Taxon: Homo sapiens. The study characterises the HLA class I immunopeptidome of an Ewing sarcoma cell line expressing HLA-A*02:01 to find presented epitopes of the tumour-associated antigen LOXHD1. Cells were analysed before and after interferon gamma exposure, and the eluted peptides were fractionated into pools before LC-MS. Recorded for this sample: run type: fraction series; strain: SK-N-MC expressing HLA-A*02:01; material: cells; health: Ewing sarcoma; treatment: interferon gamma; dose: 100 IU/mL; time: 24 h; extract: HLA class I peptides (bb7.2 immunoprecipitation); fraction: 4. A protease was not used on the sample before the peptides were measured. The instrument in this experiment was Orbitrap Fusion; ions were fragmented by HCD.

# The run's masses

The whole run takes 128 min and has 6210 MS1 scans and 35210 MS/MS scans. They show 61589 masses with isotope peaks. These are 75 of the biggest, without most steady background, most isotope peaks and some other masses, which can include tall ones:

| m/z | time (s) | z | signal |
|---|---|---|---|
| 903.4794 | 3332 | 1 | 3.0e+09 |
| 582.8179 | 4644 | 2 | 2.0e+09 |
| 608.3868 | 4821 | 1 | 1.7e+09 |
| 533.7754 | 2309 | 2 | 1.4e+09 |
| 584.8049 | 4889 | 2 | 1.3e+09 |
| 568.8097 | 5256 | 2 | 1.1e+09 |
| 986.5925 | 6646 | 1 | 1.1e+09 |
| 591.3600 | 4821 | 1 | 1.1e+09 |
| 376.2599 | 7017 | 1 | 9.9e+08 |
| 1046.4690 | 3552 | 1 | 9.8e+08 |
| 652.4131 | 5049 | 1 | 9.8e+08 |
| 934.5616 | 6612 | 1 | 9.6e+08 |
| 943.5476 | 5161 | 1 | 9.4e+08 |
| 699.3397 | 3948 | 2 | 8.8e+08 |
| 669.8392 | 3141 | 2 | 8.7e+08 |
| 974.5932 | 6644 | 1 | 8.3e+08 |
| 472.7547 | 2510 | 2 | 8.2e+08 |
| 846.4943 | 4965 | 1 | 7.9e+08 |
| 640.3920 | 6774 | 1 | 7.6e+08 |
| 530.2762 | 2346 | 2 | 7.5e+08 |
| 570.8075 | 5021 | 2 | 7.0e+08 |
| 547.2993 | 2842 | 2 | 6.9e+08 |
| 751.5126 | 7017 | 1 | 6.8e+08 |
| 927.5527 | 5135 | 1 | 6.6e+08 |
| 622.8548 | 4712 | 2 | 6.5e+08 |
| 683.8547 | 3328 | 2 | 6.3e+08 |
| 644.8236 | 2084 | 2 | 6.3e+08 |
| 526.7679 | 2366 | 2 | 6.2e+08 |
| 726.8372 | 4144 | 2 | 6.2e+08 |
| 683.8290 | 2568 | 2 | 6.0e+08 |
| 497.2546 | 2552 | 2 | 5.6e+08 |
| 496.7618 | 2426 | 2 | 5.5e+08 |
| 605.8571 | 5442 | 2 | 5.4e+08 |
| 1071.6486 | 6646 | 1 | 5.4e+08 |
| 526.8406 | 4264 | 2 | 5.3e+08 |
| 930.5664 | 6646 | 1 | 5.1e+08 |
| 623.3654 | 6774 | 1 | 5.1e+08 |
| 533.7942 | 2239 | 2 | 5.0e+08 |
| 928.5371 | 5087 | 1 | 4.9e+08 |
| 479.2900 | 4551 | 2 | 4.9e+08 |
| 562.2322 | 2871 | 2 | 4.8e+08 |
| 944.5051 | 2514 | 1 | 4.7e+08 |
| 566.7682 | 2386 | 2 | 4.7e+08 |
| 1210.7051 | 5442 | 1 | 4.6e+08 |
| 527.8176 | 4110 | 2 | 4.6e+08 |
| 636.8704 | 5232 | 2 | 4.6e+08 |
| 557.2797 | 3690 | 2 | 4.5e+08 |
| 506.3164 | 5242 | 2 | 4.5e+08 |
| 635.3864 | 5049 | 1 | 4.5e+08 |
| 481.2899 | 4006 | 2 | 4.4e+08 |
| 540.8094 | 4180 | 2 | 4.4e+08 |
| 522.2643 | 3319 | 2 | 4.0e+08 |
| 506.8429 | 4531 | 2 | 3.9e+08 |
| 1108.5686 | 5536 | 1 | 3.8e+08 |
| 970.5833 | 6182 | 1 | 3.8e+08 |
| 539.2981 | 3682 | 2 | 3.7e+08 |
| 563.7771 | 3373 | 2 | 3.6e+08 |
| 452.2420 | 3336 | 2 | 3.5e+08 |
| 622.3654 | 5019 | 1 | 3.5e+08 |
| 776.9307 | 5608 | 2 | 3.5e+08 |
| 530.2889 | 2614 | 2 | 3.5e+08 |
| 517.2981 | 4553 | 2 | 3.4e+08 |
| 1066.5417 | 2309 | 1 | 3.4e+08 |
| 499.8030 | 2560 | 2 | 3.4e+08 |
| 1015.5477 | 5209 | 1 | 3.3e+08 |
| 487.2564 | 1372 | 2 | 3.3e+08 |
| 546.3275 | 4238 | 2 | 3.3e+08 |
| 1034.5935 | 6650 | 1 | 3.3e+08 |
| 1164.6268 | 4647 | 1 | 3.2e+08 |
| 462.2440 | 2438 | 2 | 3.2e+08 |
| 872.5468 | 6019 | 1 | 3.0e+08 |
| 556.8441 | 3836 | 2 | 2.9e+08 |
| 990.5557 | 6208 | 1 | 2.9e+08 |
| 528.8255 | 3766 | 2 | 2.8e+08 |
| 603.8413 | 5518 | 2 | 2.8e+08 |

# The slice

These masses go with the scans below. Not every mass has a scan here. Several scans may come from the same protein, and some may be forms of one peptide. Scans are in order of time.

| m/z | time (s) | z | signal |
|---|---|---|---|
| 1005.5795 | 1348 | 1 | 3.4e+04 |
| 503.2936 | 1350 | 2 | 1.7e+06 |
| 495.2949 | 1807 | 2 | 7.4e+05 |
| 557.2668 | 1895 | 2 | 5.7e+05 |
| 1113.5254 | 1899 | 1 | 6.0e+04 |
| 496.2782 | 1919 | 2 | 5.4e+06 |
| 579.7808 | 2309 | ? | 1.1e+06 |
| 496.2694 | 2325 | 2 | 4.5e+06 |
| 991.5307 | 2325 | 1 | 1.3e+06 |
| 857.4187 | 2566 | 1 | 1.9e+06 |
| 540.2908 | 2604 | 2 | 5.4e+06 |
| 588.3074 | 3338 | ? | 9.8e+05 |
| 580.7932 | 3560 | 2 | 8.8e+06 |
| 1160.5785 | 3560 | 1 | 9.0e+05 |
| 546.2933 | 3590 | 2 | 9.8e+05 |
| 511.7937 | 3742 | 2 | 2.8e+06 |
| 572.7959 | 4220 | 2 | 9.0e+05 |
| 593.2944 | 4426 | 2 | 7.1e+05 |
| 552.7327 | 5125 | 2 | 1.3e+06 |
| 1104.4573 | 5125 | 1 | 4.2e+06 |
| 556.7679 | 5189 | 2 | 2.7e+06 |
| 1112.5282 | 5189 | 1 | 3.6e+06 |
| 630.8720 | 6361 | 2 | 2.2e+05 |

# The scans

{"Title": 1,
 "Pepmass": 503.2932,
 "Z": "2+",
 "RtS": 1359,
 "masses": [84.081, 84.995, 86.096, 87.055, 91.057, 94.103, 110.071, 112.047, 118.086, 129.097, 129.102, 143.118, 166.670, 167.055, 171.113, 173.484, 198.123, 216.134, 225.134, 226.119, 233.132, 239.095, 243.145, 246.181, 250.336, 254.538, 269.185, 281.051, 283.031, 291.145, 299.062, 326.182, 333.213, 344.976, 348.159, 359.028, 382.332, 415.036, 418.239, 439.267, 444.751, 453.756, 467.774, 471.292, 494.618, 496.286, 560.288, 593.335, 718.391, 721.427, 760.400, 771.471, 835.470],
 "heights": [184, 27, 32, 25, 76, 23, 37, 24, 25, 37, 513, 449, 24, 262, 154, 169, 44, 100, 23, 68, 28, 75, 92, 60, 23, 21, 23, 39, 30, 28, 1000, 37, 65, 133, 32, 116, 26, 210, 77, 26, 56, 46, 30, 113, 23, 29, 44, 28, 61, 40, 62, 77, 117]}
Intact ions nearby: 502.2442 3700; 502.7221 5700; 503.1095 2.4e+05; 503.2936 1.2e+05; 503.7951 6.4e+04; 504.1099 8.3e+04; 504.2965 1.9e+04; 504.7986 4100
Fragment ions: 84.081 imm. K-NH3, 86.096 imm. L/I, 87.055 imm. N, 118.086 y(1), 143.118 a(2), 171.113 b(2), 198.123 b(4)-H2O²⁺, 246.181 y(2), 333.213 y(3), 348.159 M[+15.9949]IS internal, 418.239 y(7)²⁺, 444.751 b(8)²⁺, 467.774 y(8)²⁺, 471.292 precursor-CH4SO²⁺, 496.286 b(5)-CH4SO, 560.288 b(5), 593.335 y(5), 721.427 y(6), 760.400 b(7), 771.471 y(7)-CH4SO, 835.470 y(7)
Proposed peptide: AVNKM[+15.9949]ISKV [very high]

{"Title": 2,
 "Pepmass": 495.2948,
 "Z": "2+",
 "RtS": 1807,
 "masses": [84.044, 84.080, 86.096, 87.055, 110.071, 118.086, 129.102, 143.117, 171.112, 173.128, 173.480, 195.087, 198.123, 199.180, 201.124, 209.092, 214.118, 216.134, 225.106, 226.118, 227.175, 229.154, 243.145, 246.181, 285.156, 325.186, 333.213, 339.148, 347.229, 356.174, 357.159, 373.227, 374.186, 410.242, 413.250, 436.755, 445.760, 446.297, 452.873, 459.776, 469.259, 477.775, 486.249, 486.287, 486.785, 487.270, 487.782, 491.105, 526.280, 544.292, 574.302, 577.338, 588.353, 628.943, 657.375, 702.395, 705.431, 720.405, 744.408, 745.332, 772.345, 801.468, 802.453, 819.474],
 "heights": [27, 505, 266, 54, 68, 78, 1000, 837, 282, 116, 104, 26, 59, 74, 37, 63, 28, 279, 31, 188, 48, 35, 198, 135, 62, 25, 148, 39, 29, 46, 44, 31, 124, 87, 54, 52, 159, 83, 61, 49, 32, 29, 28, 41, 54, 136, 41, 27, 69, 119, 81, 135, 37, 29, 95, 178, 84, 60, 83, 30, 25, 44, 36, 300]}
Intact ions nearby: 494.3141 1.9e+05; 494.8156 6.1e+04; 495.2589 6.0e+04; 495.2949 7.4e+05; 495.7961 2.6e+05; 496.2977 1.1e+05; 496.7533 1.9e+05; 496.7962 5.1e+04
Compared with scan 1, the neutral mass is about 16.00 Da lighter. Recurring here: scan 1's b(2), y(1), y(2) and y(3). Moved by the same mass, divided by the ion's charge: that scan's b(5) to 544.292, b(7) to 744.408, b(8)²⁺ to 436.755, y(5) to 577.338, y(6) to 705.431.
Fragment ions: 84.080 imm. K-NH3, 86.096 imm. L/I, 87.055 imm. N, 118.086 y(1), 143.117 a(2), 171.112 b(2), 173.128 IS-CO internal, 198.123 b(4)-H2O²⁺, 201.124 IS internal, 214.118 VN internal, 216.134 SK internal, 229.154 y(2)-NH3, 243.145 NK internal, 246.181 y(2), 285.156 b(3), 333.213 y(3), 373.227 KMI internal, 374.186 NKM internal, 410.242 y(7)²⁺, 413.250 b(4), 436.755 b(8)²⁺, 446.297 y(4), 459.776 y(8)²⁺, 486.287 precursor-H2O²⁺, 486.785 precursor-NH3²⁺, 487.270 NKMI internal, 526.280 b(5)-H2O, 544.292 b(5), 577.338 y(5), 657.375 b(6), 705.431 y(6), 744.408 b(7), 801.468 y(7)-H2O, 802.453 y(7)-NH3, 819.474 y(7)
Proposed peptide: AVNKMISKV [very high]

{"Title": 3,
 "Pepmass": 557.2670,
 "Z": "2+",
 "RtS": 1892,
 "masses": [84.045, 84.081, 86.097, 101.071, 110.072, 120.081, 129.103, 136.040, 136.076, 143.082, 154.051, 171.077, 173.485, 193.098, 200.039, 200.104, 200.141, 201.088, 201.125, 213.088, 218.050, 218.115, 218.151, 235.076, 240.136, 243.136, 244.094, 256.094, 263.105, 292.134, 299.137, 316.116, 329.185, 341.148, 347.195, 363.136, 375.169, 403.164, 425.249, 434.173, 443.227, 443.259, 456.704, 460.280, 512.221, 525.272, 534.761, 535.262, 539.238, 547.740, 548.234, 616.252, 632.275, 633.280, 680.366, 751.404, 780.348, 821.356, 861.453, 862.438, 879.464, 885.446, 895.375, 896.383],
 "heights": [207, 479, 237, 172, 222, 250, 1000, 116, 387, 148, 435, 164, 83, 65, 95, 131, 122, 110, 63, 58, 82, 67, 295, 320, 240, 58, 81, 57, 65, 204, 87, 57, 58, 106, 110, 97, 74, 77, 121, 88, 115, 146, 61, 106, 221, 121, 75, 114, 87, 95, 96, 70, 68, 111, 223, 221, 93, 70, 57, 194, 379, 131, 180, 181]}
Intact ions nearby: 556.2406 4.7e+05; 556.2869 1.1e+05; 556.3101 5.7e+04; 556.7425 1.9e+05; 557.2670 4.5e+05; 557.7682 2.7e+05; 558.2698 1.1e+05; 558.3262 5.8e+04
Fragment ions: 84.045 imm. E-H2O, 84.081 imm. K-NH3, 86.097 imm. L/I, 101.071 imm. Q, 136.076 imm. Y, 171.077 b(2)-CH4SO, 200.141 y(2)-H2O, 201.125 y(2)-NH3, 218.151 y(2), 235.076 b(2), 299.137 b(3)-CH4SO, 329.185 y(3)-H2O, 347.195 y(3), 363.136 b(3), 434.173 b(4), 460.280 y(4), 525.272 precursor-CH4SO²⁺, 680.366 y(6), 751.404 y(7), 861.453 y(8)-H2O, 862.438 y(8)-NH3, 879.464 y(8), 896.383 b(8)
Proposed peptide: SM[+15.9949]QAGYLEKA [very high]

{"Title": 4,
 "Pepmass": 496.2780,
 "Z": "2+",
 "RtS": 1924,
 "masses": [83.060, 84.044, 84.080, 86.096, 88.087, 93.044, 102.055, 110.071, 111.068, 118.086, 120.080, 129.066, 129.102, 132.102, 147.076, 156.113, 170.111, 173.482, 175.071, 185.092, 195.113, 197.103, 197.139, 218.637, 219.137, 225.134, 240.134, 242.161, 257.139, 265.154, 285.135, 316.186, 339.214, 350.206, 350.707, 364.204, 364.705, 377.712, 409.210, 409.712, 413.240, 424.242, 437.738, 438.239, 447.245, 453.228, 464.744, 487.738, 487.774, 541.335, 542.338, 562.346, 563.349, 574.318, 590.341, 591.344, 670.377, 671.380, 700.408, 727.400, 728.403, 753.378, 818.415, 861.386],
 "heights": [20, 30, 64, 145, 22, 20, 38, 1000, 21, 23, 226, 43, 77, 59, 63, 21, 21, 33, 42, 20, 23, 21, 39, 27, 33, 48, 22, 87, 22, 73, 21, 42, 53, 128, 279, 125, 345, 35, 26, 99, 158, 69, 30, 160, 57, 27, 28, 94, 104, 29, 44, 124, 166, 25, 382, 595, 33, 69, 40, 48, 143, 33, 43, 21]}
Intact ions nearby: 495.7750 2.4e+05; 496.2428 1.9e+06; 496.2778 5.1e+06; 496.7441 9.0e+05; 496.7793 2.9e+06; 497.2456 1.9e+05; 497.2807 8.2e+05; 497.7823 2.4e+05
Fragment ions: none made
Proposed peptide: none found

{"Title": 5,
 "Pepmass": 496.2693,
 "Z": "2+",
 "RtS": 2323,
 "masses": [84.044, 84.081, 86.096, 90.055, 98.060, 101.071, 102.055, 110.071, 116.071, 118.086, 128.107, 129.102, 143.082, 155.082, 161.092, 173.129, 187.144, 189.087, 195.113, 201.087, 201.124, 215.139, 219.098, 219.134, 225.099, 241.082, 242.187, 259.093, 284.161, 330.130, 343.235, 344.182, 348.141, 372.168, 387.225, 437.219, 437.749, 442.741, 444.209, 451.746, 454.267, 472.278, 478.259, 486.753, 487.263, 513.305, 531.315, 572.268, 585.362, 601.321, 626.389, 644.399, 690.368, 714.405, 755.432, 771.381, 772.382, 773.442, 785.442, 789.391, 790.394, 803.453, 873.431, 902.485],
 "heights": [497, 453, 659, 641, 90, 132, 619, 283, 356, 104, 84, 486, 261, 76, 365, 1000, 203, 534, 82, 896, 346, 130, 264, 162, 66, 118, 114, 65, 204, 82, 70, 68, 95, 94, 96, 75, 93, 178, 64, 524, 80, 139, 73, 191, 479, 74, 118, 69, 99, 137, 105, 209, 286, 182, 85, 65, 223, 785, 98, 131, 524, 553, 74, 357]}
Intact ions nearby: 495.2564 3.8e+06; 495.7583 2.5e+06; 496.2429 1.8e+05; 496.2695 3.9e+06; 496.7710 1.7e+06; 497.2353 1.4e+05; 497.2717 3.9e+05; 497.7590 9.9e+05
Fragment ions: 84.044 imm. E-H2O, 84.081 imm. K-NH3, 86.096 imm. L/I, 90.055 y(1), 102.055 imm. E, 161.092 a(2), 187.144 TI-CO internal, 189.087 b(2), 201.087 y(2)-H2O, 215.139 TI internal, 219.098 y(2), 241.082 EE-H2O internal, 242.187 IK internal, 259.093 EE internal, 284.161 b(3)-H2O, 330.130 y(3)-H2O, 343.235 TIK internal, 344.182 TLE internal, 348.141 y(3), 387.225 b(7)²⁺, 442.741 b(8)-H2O²⁺, 451.746 b(8)²⁺, 472.278 KTLE internal, 487.263 precursor-H2O²⁺, 513.305 b(5)-H2O, 531.315 b(5), 626.389 b(6)-H2O, 644.399 b(6), 690.368 y(6), 755.432 b(7)-H2O, 773.442 b(7), 785.442 y(7)-H2O, 803.453 y(7), 902.485 b(8)
Proposed peptide: STIKTLEEA [very high]

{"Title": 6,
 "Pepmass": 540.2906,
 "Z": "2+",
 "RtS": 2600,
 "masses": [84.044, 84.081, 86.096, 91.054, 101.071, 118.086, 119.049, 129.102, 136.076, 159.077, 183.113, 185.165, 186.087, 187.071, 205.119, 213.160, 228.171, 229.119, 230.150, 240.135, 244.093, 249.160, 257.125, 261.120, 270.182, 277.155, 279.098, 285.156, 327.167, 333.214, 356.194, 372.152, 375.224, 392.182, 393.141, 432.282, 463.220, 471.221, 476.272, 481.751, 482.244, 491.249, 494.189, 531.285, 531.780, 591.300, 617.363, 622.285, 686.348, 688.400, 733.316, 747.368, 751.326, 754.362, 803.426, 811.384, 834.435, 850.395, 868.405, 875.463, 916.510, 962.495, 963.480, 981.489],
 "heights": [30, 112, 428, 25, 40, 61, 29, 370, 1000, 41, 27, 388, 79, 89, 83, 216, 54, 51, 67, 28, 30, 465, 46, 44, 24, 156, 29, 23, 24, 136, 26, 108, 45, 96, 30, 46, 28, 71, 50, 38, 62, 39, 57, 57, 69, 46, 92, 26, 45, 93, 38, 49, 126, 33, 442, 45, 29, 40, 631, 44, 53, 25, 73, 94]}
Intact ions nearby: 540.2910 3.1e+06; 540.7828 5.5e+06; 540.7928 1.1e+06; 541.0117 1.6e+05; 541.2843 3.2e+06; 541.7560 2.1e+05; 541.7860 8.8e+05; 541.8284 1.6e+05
Fragment ions: 84.044 imm. Q-NH3, 84.081 imm. K-NH3, 86.096 imm. L/I, 101.071 imm. Q, 118.086 y(1), 136.076 imm. Y, 159.077 DA-CO internal, 186.087 GQ internal, 187.071 DA internal, 205.119 y(2), 228.171 VK internal, 229.119 LD internal, 244.093 DAG internal, 249.160 a(2), 257.125 AGQ internal, 277.155 b(2), 285.156 GQV internal, 333.214 y(3), 356.194 AGQV internal, 372.152 DAGQ internal, 392.182 b(3), 432.282 y(4), 463.220 b(4), 481.751 b(9)²⁺, 531.285 precursor-H2O²⁺, 531.780 precursor-NH3²⁺, 617.363 y(6), 688.400 y(7), 747.368 b(7), 803.426 y(8), 875.463 b(8), 916.510 y(9), 962.495 b(9)
Proposed peptide: YLDAGQVKSV [very high]
Probable co-eluting peptide: VLGGYDTKEV, 2+, precursor 540.78. Ions: 213.160 b(2), 270.182 b(3), 375.224 y(3), 476.272 y(4), 591.300 y(5), 754.362 y(6), 811.384 y(7), 834.435 b(8), 868.405 y(8), 963.480 b(9), 981.489 y(9)

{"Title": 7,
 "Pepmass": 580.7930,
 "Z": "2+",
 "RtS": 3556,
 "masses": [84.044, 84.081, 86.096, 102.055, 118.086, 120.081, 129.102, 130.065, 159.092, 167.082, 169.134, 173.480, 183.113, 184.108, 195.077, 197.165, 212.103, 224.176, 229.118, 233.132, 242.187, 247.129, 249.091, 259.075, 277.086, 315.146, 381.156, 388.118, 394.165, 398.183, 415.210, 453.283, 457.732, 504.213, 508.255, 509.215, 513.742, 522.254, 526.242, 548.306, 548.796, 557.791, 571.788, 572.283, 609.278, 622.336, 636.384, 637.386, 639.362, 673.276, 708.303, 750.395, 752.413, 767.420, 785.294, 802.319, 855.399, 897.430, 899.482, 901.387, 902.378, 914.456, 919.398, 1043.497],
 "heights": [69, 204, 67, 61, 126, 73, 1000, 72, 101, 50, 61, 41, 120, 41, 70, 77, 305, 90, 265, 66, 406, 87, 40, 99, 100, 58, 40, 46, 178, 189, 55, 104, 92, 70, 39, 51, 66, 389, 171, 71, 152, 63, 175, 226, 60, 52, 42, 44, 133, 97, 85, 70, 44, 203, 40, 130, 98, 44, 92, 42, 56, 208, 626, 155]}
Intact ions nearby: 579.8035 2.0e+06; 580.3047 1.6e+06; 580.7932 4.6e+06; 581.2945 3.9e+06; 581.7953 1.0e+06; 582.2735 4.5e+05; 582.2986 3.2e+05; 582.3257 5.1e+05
Fragment ions: 84.044 imm. E-H2O, 84.081 imm. K-NH3, 86.096 imm. L/I, 102.055 imm. E, 118.086 y(1), 159.092 imm. W, 184.108 PN-CO internal, 212.103 PN internal, 224.176 b(2)-H2O, 229.118 y(2)-H2O, 242.187 b(2), 247.129 y(2), 249.091 M[+15.9949]E-CO internal, 259.075 M[+15.9949]E-H2O internal, 277.086 M[+15.9949]E internal, 315.146 WQ internal, 394.165 y(3), 398.183 PNW internal, 453.283 b(4), 457.732 b(7)²⁺, 504.213 y(4)-H2O, 513.742 b(8)-NH3²⁺, 522.254 b(8)²⁺, 526.242 PNWQ internal, 548.796 precursor-CH4SO²⁺, 571.788 precursor-H2O²⁺, 572.283 precursor-NH3²⁺, 622.336 b(5)-NH3, 639.362 b(5), 673.276 PNWQM[+15.9949] internal, 708.303 y(5), 750.395 b(6)-NH3, 767.420 b(6), 802.319 PNWQM[+15.9949]E internal, 855.399 y(7)-CH4SO, 897.430 b(7)-NH3, 901.387 y(7)-H2O, 902.378 y(7)-NH3, 914.456 b(7), 919.398 y(7), 1043.497 b(8)
Proposed peptide: KLPNWQM[+15.9949]EV [very high]

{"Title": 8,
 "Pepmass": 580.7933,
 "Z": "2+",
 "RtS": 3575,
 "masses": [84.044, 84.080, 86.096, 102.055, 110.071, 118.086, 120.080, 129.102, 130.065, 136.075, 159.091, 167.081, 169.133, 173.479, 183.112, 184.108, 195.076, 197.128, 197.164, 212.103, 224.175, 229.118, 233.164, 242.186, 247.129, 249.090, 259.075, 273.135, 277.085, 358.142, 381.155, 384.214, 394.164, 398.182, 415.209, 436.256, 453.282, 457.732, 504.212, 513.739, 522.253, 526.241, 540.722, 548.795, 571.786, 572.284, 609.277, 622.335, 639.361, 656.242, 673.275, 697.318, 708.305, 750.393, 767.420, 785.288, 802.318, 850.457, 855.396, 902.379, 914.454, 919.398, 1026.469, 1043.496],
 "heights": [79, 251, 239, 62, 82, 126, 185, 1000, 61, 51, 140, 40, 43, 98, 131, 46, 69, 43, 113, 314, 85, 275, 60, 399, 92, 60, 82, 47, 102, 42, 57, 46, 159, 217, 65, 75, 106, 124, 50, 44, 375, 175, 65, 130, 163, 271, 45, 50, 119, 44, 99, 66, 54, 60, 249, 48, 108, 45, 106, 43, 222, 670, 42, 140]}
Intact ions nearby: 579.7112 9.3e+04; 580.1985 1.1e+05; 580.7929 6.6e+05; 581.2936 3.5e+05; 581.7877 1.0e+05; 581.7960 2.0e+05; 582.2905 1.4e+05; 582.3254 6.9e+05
The same precursor as scan 7 and at about the same time. The peaks in common include that scan's b(7)²⁺, b(8), b(8)²⁺, y(1), y(2), y(3), y(5) and y(7).
Fragment ions: 84.044 imm. E-H2O, 84.080 imm. K-NH3, 86.096 imm. L/I, 102.055 imm. E, 118.086 y(1), 159.091 imm. W, 184.108 PN-CO internal, 212.103 PN internal, 224.175 b(2)-H2O, 229.118 y(2)-H2O, 242.186 b(2), 247.129 y(2), 249.090 M[+15.9949]E-CO internal, 259.075 M[+15.9949]E-H2O internal, 277.085 M[+15.9949]E internal, 384.214 b(6)²⁺, 394.164 y(3), 398.182 PNW internal, 436.256 b(4)-NH3, 453.282 b(4), 457.732 b(7)²⁺, 504.212 y(4)-H2O, 513.739 b(8)-NH3²⁺, 522.253 b(8)²⁺, 526.241 PNWQ internal, 548.795 precursor-CH4SO²⁺, 571.786 precursor-H2O²⁺, 572.284 precursor-NH3²⁺, 622.335 b(5)-NH3, 639.361 b(5), 673.275 PNWQM[+15.9949] internal, 708.305 y(5), 750.393 b(6)-NH3, 767.420 b(6), 802.318 PNWQM[+15.9949]E internal, 850.457 b(7)-CH4SO, 855.396 y(7)-CH4SO, 902.379 y(7)-NH3, 914.454 b(7), 919.398 y(7), 1026.469 b(8)-NH3, 1043.496 b(8)
Proposed peptide: KLPNWQM[+15.9949]EV [very high]

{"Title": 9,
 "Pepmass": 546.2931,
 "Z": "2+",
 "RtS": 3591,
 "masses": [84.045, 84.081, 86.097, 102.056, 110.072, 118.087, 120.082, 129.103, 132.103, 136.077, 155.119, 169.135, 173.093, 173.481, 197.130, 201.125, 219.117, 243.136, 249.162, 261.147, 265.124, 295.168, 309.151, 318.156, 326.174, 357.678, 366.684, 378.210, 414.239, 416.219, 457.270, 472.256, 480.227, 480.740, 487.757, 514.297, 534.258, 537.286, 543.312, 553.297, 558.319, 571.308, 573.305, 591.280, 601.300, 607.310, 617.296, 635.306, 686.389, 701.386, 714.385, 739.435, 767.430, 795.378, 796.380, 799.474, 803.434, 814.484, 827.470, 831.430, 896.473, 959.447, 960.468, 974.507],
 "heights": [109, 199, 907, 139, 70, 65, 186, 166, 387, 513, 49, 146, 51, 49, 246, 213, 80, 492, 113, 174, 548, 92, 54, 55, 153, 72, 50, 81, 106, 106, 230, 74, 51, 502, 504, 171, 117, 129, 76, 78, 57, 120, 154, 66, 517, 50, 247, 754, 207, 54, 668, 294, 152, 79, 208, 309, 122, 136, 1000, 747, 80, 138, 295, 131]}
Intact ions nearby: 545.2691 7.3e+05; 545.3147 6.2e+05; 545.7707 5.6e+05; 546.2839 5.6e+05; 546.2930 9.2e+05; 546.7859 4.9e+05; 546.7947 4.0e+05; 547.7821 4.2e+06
Fragment ions: 84.045 imm. E-H2O, 86.097 imm. L/I, 102.056 imm. E, 118.087 y(1), 201.125 y(2)-CH4SO, 265.124 y(2), 378.210 y(3), 414.239 b(7)²⁺, 472.256 b(4), 487.757 b(8)²⁺, 514.297 precursor-CH4SO²⁺, 537.286 precursor-H2O²⁺, 573.305 a(5), 601.300 b(5), 686.389 a(6), 714.385 b(6), 799.474 a(7), 827.470 b(7), 974.507 b(8)
Proposed peptide: RVSEELIM[+15.9949]V [very high]
Probable co-eluting peptide: RM[+15.9949]MVTPVEL, 2+, precursor 546.28. Ions: 132.103 y(1), 261.147 y(2), 457.270 y(4), 534.258 b(4), 558.319 y(5), 635.306 b(5), 831.430 b(7), 960.468 b(8)

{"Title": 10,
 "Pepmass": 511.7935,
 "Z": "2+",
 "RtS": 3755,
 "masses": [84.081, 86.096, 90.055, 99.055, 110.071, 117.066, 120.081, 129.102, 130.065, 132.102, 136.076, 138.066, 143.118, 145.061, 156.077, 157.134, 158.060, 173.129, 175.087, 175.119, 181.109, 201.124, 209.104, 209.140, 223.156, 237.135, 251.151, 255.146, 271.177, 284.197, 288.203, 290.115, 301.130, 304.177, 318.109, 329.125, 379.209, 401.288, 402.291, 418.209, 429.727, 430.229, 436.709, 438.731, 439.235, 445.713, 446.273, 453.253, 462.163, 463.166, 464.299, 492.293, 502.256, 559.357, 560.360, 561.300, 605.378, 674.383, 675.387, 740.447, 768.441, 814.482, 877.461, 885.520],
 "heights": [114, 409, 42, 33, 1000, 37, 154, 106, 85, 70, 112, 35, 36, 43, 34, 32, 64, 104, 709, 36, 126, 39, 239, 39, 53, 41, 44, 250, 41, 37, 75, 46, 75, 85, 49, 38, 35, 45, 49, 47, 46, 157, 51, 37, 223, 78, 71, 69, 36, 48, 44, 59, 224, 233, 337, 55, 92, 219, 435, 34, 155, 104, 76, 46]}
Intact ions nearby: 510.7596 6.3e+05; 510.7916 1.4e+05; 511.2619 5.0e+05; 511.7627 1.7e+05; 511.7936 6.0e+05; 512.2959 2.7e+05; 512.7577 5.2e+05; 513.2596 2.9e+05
Fragment ions: 86.096 imm. L/I, 110.071 imm. H, 136.076 imm. Y, 181.109 a(2), 209.104 b(2), 237.135 y(2)-H2O, 255.146 y(2), 284.197 LGL internal, 304.177 b(3)-H2O, 379.209 b(4), 418.209 y(3), 453.253 b(8)²⁺, 464.299 a(5), 492.293 b(5), 605.378 b(6), 740.447 a(7), 768.441 b(7), 814.482 y(7), 885.520 y(8)
Proposed peptide: HALGLLYHV [very high]

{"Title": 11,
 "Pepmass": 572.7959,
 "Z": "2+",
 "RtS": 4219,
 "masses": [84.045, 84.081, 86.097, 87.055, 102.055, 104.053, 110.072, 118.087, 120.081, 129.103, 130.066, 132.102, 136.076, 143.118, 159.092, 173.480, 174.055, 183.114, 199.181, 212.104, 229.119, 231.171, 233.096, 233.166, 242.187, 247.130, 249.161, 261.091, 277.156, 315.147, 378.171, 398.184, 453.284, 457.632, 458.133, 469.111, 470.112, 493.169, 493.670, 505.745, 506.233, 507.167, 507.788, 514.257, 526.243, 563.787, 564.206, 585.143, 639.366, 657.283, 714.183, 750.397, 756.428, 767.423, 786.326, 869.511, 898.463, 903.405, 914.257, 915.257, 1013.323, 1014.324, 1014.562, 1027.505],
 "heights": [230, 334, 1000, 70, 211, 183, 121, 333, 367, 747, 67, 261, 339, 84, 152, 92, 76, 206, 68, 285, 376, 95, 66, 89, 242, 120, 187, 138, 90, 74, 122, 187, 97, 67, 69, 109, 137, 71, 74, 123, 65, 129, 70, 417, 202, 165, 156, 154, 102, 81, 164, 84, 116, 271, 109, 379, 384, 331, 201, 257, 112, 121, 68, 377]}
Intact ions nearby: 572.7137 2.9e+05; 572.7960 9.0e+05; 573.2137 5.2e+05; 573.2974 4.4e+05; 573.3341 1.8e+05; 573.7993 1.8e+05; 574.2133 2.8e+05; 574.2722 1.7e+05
Compared with scan 7, the neutral mass is about 15.99 Da lighter. Recurring here: scan 7's b(2), b(4), b(5), b(6), y(1) and y(2). Shifted by that mass, divided by the ion's charge: scan 7's b(7) to 898.463, b(8) to 1027.505, b(8)²⁺ to 514.257, y(3) to 378.171, y(7) to 903.405.
Fragment ions: 84.045 imm. E-H2O, 84.081 imm. K-NH3, 86.097 imm. L/I, 87.055 imm. N, 102.055 imm. E, 104.053 imm. M, 118.087 y(1), 159.092 imm. W, 212.104 PN internal, 229.119 y(2)-H2O, 233.096 ME-CO internal, 242.187 b(2), 247.130 y(2), 261.091 ME internal, 315.147 WQ internal, 378.171 y(3), 398.184 PNW internal, 453.284 b(4), 505.745 b(8)-NH3²⁺, 506.233 y(4), 514.257 b(8)²⁺, 526.243 PNWQ internal, 563.787 precursor-H2O²⁺, 639.366 b(5), 657.283 PNWQM internal, 750.397 b(6)-NH3, 767.423 b(6), 786.326 PNWQME internal, 898.463 b(7), 903.405 y(7), 1027.505 b(8)
Proposed peptide: KLPNWQMEV [very high]

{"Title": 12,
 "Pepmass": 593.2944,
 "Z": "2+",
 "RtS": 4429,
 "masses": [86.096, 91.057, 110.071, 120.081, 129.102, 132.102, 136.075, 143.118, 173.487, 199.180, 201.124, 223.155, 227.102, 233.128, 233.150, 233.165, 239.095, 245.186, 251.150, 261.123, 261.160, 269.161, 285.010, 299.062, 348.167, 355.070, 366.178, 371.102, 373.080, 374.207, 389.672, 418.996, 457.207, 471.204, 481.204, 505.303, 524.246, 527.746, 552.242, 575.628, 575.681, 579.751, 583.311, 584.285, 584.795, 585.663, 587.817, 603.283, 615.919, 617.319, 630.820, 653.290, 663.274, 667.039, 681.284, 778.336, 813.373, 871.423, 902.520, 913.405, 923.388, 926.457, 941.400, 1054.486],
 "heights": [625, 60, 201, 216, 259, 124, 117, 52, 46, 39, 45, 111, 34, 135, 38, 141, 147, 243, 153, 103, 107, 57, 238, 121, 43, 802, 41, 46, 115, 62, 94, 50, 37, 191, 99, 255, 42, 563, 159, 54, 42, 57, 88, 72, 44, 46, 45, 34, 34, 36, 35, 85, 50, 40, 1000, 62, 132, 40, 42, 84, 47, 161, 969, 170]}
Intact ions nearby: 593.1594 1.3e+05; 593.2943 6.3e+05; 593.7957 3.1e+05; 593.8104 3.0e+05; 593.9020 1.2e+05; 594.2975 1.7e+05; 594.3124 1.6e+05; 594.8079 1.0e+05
Fragment ions: 86.096 imm. L/I, 110.071 imm. H, 132.102 y(1), 136.075 imm. Y, 223.155 a(2), 227.102 EP internal, 233.128 PY-CO internal, 245.186 y(2), 251.150 b(2), 261.123 PY internal, 348.167 b(3)-H2O, 366.178 b(3), 374.207 PYL internal, 389.672 b(7)²⁺, 471.204 b(8)²⁺, 481.204 b(4), 505.303 y(4), 524.246 a(5), 527.746 b(9)²⁺, 552.242 b(5), 584.285 precursor-H2O²⁺, 653.290 a(6), 663.274 b(6)-H2O, 681.284 b(6), 778.336 b(7), 913.405 a(8), 923.388 b(8)-H2O, 941.400 b(8), 1054.486 b(9)
Proposed peptide: HLDDAEPYLL [very high]

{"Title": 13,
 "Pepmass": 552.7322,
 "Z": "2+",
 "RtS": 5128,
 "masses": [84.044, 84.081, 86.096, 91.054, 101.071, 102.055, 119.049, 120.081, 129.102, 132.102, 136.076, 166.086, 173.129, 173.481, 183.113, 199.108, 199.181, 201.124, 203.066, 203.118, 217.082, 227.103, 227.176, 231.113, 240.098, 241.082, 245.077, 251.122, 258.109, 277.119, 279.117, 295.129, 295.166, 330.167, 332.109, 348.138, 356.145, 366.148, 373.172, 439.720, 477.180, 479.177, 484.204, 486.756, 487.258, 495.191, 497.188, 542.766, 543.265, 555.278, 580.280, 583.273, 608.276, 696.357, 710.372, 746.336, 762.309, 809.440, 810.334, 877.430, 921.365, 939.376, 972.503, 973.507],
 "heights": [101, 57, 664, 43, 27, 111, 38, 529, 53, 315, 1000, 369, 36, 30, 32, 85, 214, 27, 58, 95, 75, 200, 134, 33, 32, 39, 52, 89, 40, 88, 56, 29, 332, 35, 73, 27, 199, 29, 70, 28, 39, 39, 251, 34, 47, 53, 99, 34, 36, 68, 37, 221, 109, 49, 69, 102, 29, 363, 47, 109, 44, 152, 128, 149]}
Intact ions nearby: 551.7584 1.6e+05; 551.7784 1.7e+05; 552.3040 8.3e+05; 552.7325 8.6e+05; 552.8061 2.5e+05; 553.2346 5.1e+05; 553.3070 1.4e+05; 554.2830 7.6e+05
Fragment ions: 84.044 imm. E-H2O, 86.096 imm. L/I, 102.055 imm. E, 120.081 imm. F, 166.086 y(1), 251.122 a(2), 277.119 y(2)-H2O, 279.117 b(2), 295.129 y(2), 330.167 SEI internal, 332.109 SDE internal, 348.138 b(3)-H2O, 366.148 b(3), 477.180 b(4)-H2O, 479.177 y(4)-H2O, 495.191 b(4), 497.188 y(4), 580.280 a(5), 608.276 b(5), 810.334 b(7), 921.365 b(8)-H2O, 939.376 b(8)
Proposed peptide: FMSEISDEF [very high]
Probable co-eluting peptide: LLPEEQVYL, 2+, precursor 552.30. Ions: 132.102 y(1), 227.176 b(2), 295.166 y(2), 710.372 b(6), 809.440 b(7), 877.430 y(7), 972.503 b(8)

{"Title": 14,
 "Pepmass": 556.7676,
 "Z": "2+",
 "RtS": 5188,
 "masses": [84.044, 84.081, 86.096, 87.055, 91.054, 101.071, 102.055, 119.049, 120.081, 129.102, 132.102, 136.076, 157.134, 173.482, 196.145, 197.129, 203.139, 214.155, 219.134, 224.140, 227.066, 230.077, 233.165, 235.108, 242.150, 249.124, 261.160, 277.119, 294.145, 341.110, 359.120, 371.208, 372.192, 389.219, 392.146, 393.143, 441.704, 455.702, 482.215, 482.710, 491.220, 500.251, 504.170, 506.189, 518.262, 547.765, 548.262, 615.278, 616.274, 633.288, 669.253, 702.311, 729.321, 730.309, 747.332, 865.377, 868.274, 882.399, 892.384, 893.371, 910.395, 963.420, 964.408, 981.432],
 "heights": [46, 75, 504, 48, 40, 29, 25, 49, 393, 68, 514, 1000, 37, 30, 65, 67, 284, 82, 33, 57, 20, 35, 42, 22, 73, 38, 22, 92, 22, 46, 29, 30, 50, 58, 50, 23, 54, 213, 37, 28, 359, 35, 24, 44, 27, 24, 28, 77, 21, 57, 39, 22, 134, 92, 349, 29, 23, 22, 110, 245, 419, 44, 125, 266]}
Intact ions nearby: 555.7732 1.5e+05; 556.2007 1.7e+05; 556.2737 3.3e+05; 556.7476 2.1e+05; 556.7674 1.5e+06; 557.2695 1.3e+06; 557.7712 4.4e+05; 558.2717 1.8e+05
Fragment ions: 84.044 imm. E-H2O, 86.096 imm. L/I, 87.055 imm. N, 101.071 a(1), 102.055 imm. E, 120.081 imm. F, 132.102 y(1), 136.076 imm. Y, 203.139 y(2), 214.155 a(2), 224.140 b(2)-H2O, 230.077 DN internal, 233.165 LF-CO internal, 235.108 YA internal, 242.150 b(2), 249.124 FE-CO internal, 261.160 LF internal, 277.119 FE internal, 341.110 EDN-H2O internal, 359.120 EDN internal, 371.208 b(3)-H2O, 372.192 b(3)-NH3, 389.219 b(3), 392.146 FED internal, 393.143 DNY internal, 500.251 b(4)-H2O, 506.189 FEDN internal, 518.262 b(4), 547.765 precursor-H2O²⁺, 548.262 precursor-H2O²⁺ 13C, 615.278 b(5)-H2O, 633.288 b(5), 729.321 b(6)-H2O, 730.309 b(6)-NH3, 747.332 b(6), 882.399 a(7), 892.384 b(7)-H2O, 893.371 b(7)-NH3, 910.395 b(7), 963.420 b(8)-H2O, 964.408 b(8)-NH3, 981.432 b(8)
Proposed peptide: QLFEDNYAL [very high]

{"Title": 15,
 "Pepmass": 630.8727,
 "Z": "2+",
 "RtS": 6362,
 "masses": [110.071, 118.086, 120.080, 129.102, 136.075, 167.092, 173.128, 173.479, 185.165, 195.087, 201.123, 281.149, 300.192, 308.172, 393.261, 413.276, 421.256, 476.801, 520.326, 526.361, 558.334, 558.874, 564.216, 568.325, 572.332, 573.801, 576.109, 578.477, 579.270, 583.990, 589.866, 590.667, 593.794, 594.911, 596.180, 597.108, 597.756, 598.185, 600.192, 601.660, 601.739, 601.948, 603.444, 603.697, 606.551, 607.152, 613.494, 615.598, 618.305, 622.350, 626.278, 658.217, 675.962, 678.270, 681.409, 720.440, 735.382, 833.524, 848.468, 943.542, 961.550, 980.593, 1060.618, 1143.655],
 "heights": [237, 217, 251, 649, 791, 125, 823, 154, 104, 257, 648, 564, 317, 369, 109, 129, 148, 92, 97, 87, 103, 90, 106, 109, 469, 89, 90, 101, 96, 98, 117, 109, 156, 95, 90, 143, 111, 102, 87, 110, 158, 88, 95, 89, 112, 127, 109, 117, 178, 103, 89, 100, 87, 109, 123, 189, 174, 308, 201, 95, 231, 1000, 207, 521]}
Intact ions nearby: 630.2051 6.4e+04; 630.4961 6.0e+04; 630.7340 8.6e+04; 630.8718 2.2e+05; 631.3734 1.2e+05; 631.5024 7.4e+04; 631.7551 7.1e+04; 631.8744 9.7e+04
Fragment ions: 110.071 imm. H, 118.086 y(1), 120.080 imm. F, 136.075 imm. Y, 167.092 GH-CO internal, 173.128 a(2), 195.087 GH internal, 201.123 b(2), 281.149 y(2), 300.192 b(3), 308.172 LGH internal, 413.276 b(4), 421.256 LLGH internal, 526.361 b(5), 572.332 b(10)²⁺, 720.440 b(7), 735.382 y(6), 833.524 b(8), 848.468 y(7), 961.550 y(8), 980.593 b(9), 1060.618 y(9), 1143.655 b(10)
Proposed peptide: SLVLLGHIFYV [very high]

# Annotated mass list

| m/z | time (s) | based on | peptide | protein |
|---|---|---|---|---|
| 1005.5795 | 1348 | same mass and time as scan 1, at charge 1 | AVNKM[+15.9949]ISKV | COPG1 |
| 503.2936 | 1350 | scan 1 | AVNKM[+15.9949]ISKV | COPG1 |
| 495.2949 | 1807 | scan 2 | AVNKMISKV | COPG1 |
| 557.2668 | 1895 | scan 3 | SM[+15.9949]QAGYLEKA | MAU2 |
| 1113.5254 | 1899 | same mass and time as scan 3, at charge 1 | SM[+15.9949]QAGYLEKA | MAU2 |
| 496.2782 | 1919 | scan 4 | unassigned | - |
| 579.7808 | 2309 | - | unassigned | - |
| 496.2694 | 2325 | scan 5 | STIKTLEEA | COPG1 |
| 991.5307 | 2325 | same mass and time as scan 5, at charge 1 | STIKTLEEA | COPG1 |
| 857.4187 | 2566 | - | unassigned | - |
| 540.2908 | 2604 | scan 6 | YLDAGQVKSV | MAU2 |
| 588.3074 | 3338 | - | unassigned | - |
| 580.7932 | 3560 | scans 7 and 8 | KLPNWQM[+15.9949]EV | KLF10 |
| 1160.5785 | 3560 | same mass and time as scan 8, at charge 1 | KLPNWQM[+15.9949]EV | KLF10 |
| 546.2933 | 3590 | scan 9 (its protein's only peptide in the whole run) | RVSEELIM[+15.9949]V | PER3 (rests on one peptide) |
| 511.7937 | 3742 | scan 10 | HALGLLYHV | COPG1 |
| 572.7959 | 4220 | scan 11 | KLPNWQMEV | KLF10 |
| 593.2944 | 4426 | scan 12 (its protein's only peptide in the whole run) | HLDDAEPYLL | TERF2 (rests on one peptide) |
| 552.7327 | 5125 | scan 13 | FMSEISDEF | COPG1 |
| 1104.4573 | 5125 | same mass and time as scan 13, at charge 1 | FMSEISDEF | COPG1 |
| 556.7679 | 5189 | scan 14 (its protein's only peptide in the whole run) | QLFEDNYAL | ERBB2 (rests on one peptide) |
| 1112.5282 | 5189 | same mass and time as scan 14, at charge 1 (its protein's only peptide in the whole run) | QLFEDNYAL | ERBB2 (rests on one peptide) |
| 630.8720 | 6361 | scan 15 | SLVLLGHIFYV | MAU2 |

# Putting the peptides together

- Scans 1, 2, 5, 10 and 13: 4 peptides of Coatomer subunit gamma-1 (COPG1, Q9Y678). These scans cover residues 195-203, 210-218, 367-375 and 792-800 of its 874 residues.
- Scans 3, 6 and 15: 3 peptides of MAU2 chromatid cohesion factor homolog (MAU2, Q9Y6X3). These scans cover residues 240-249, 300-309 and 501-511 of its 613 residues.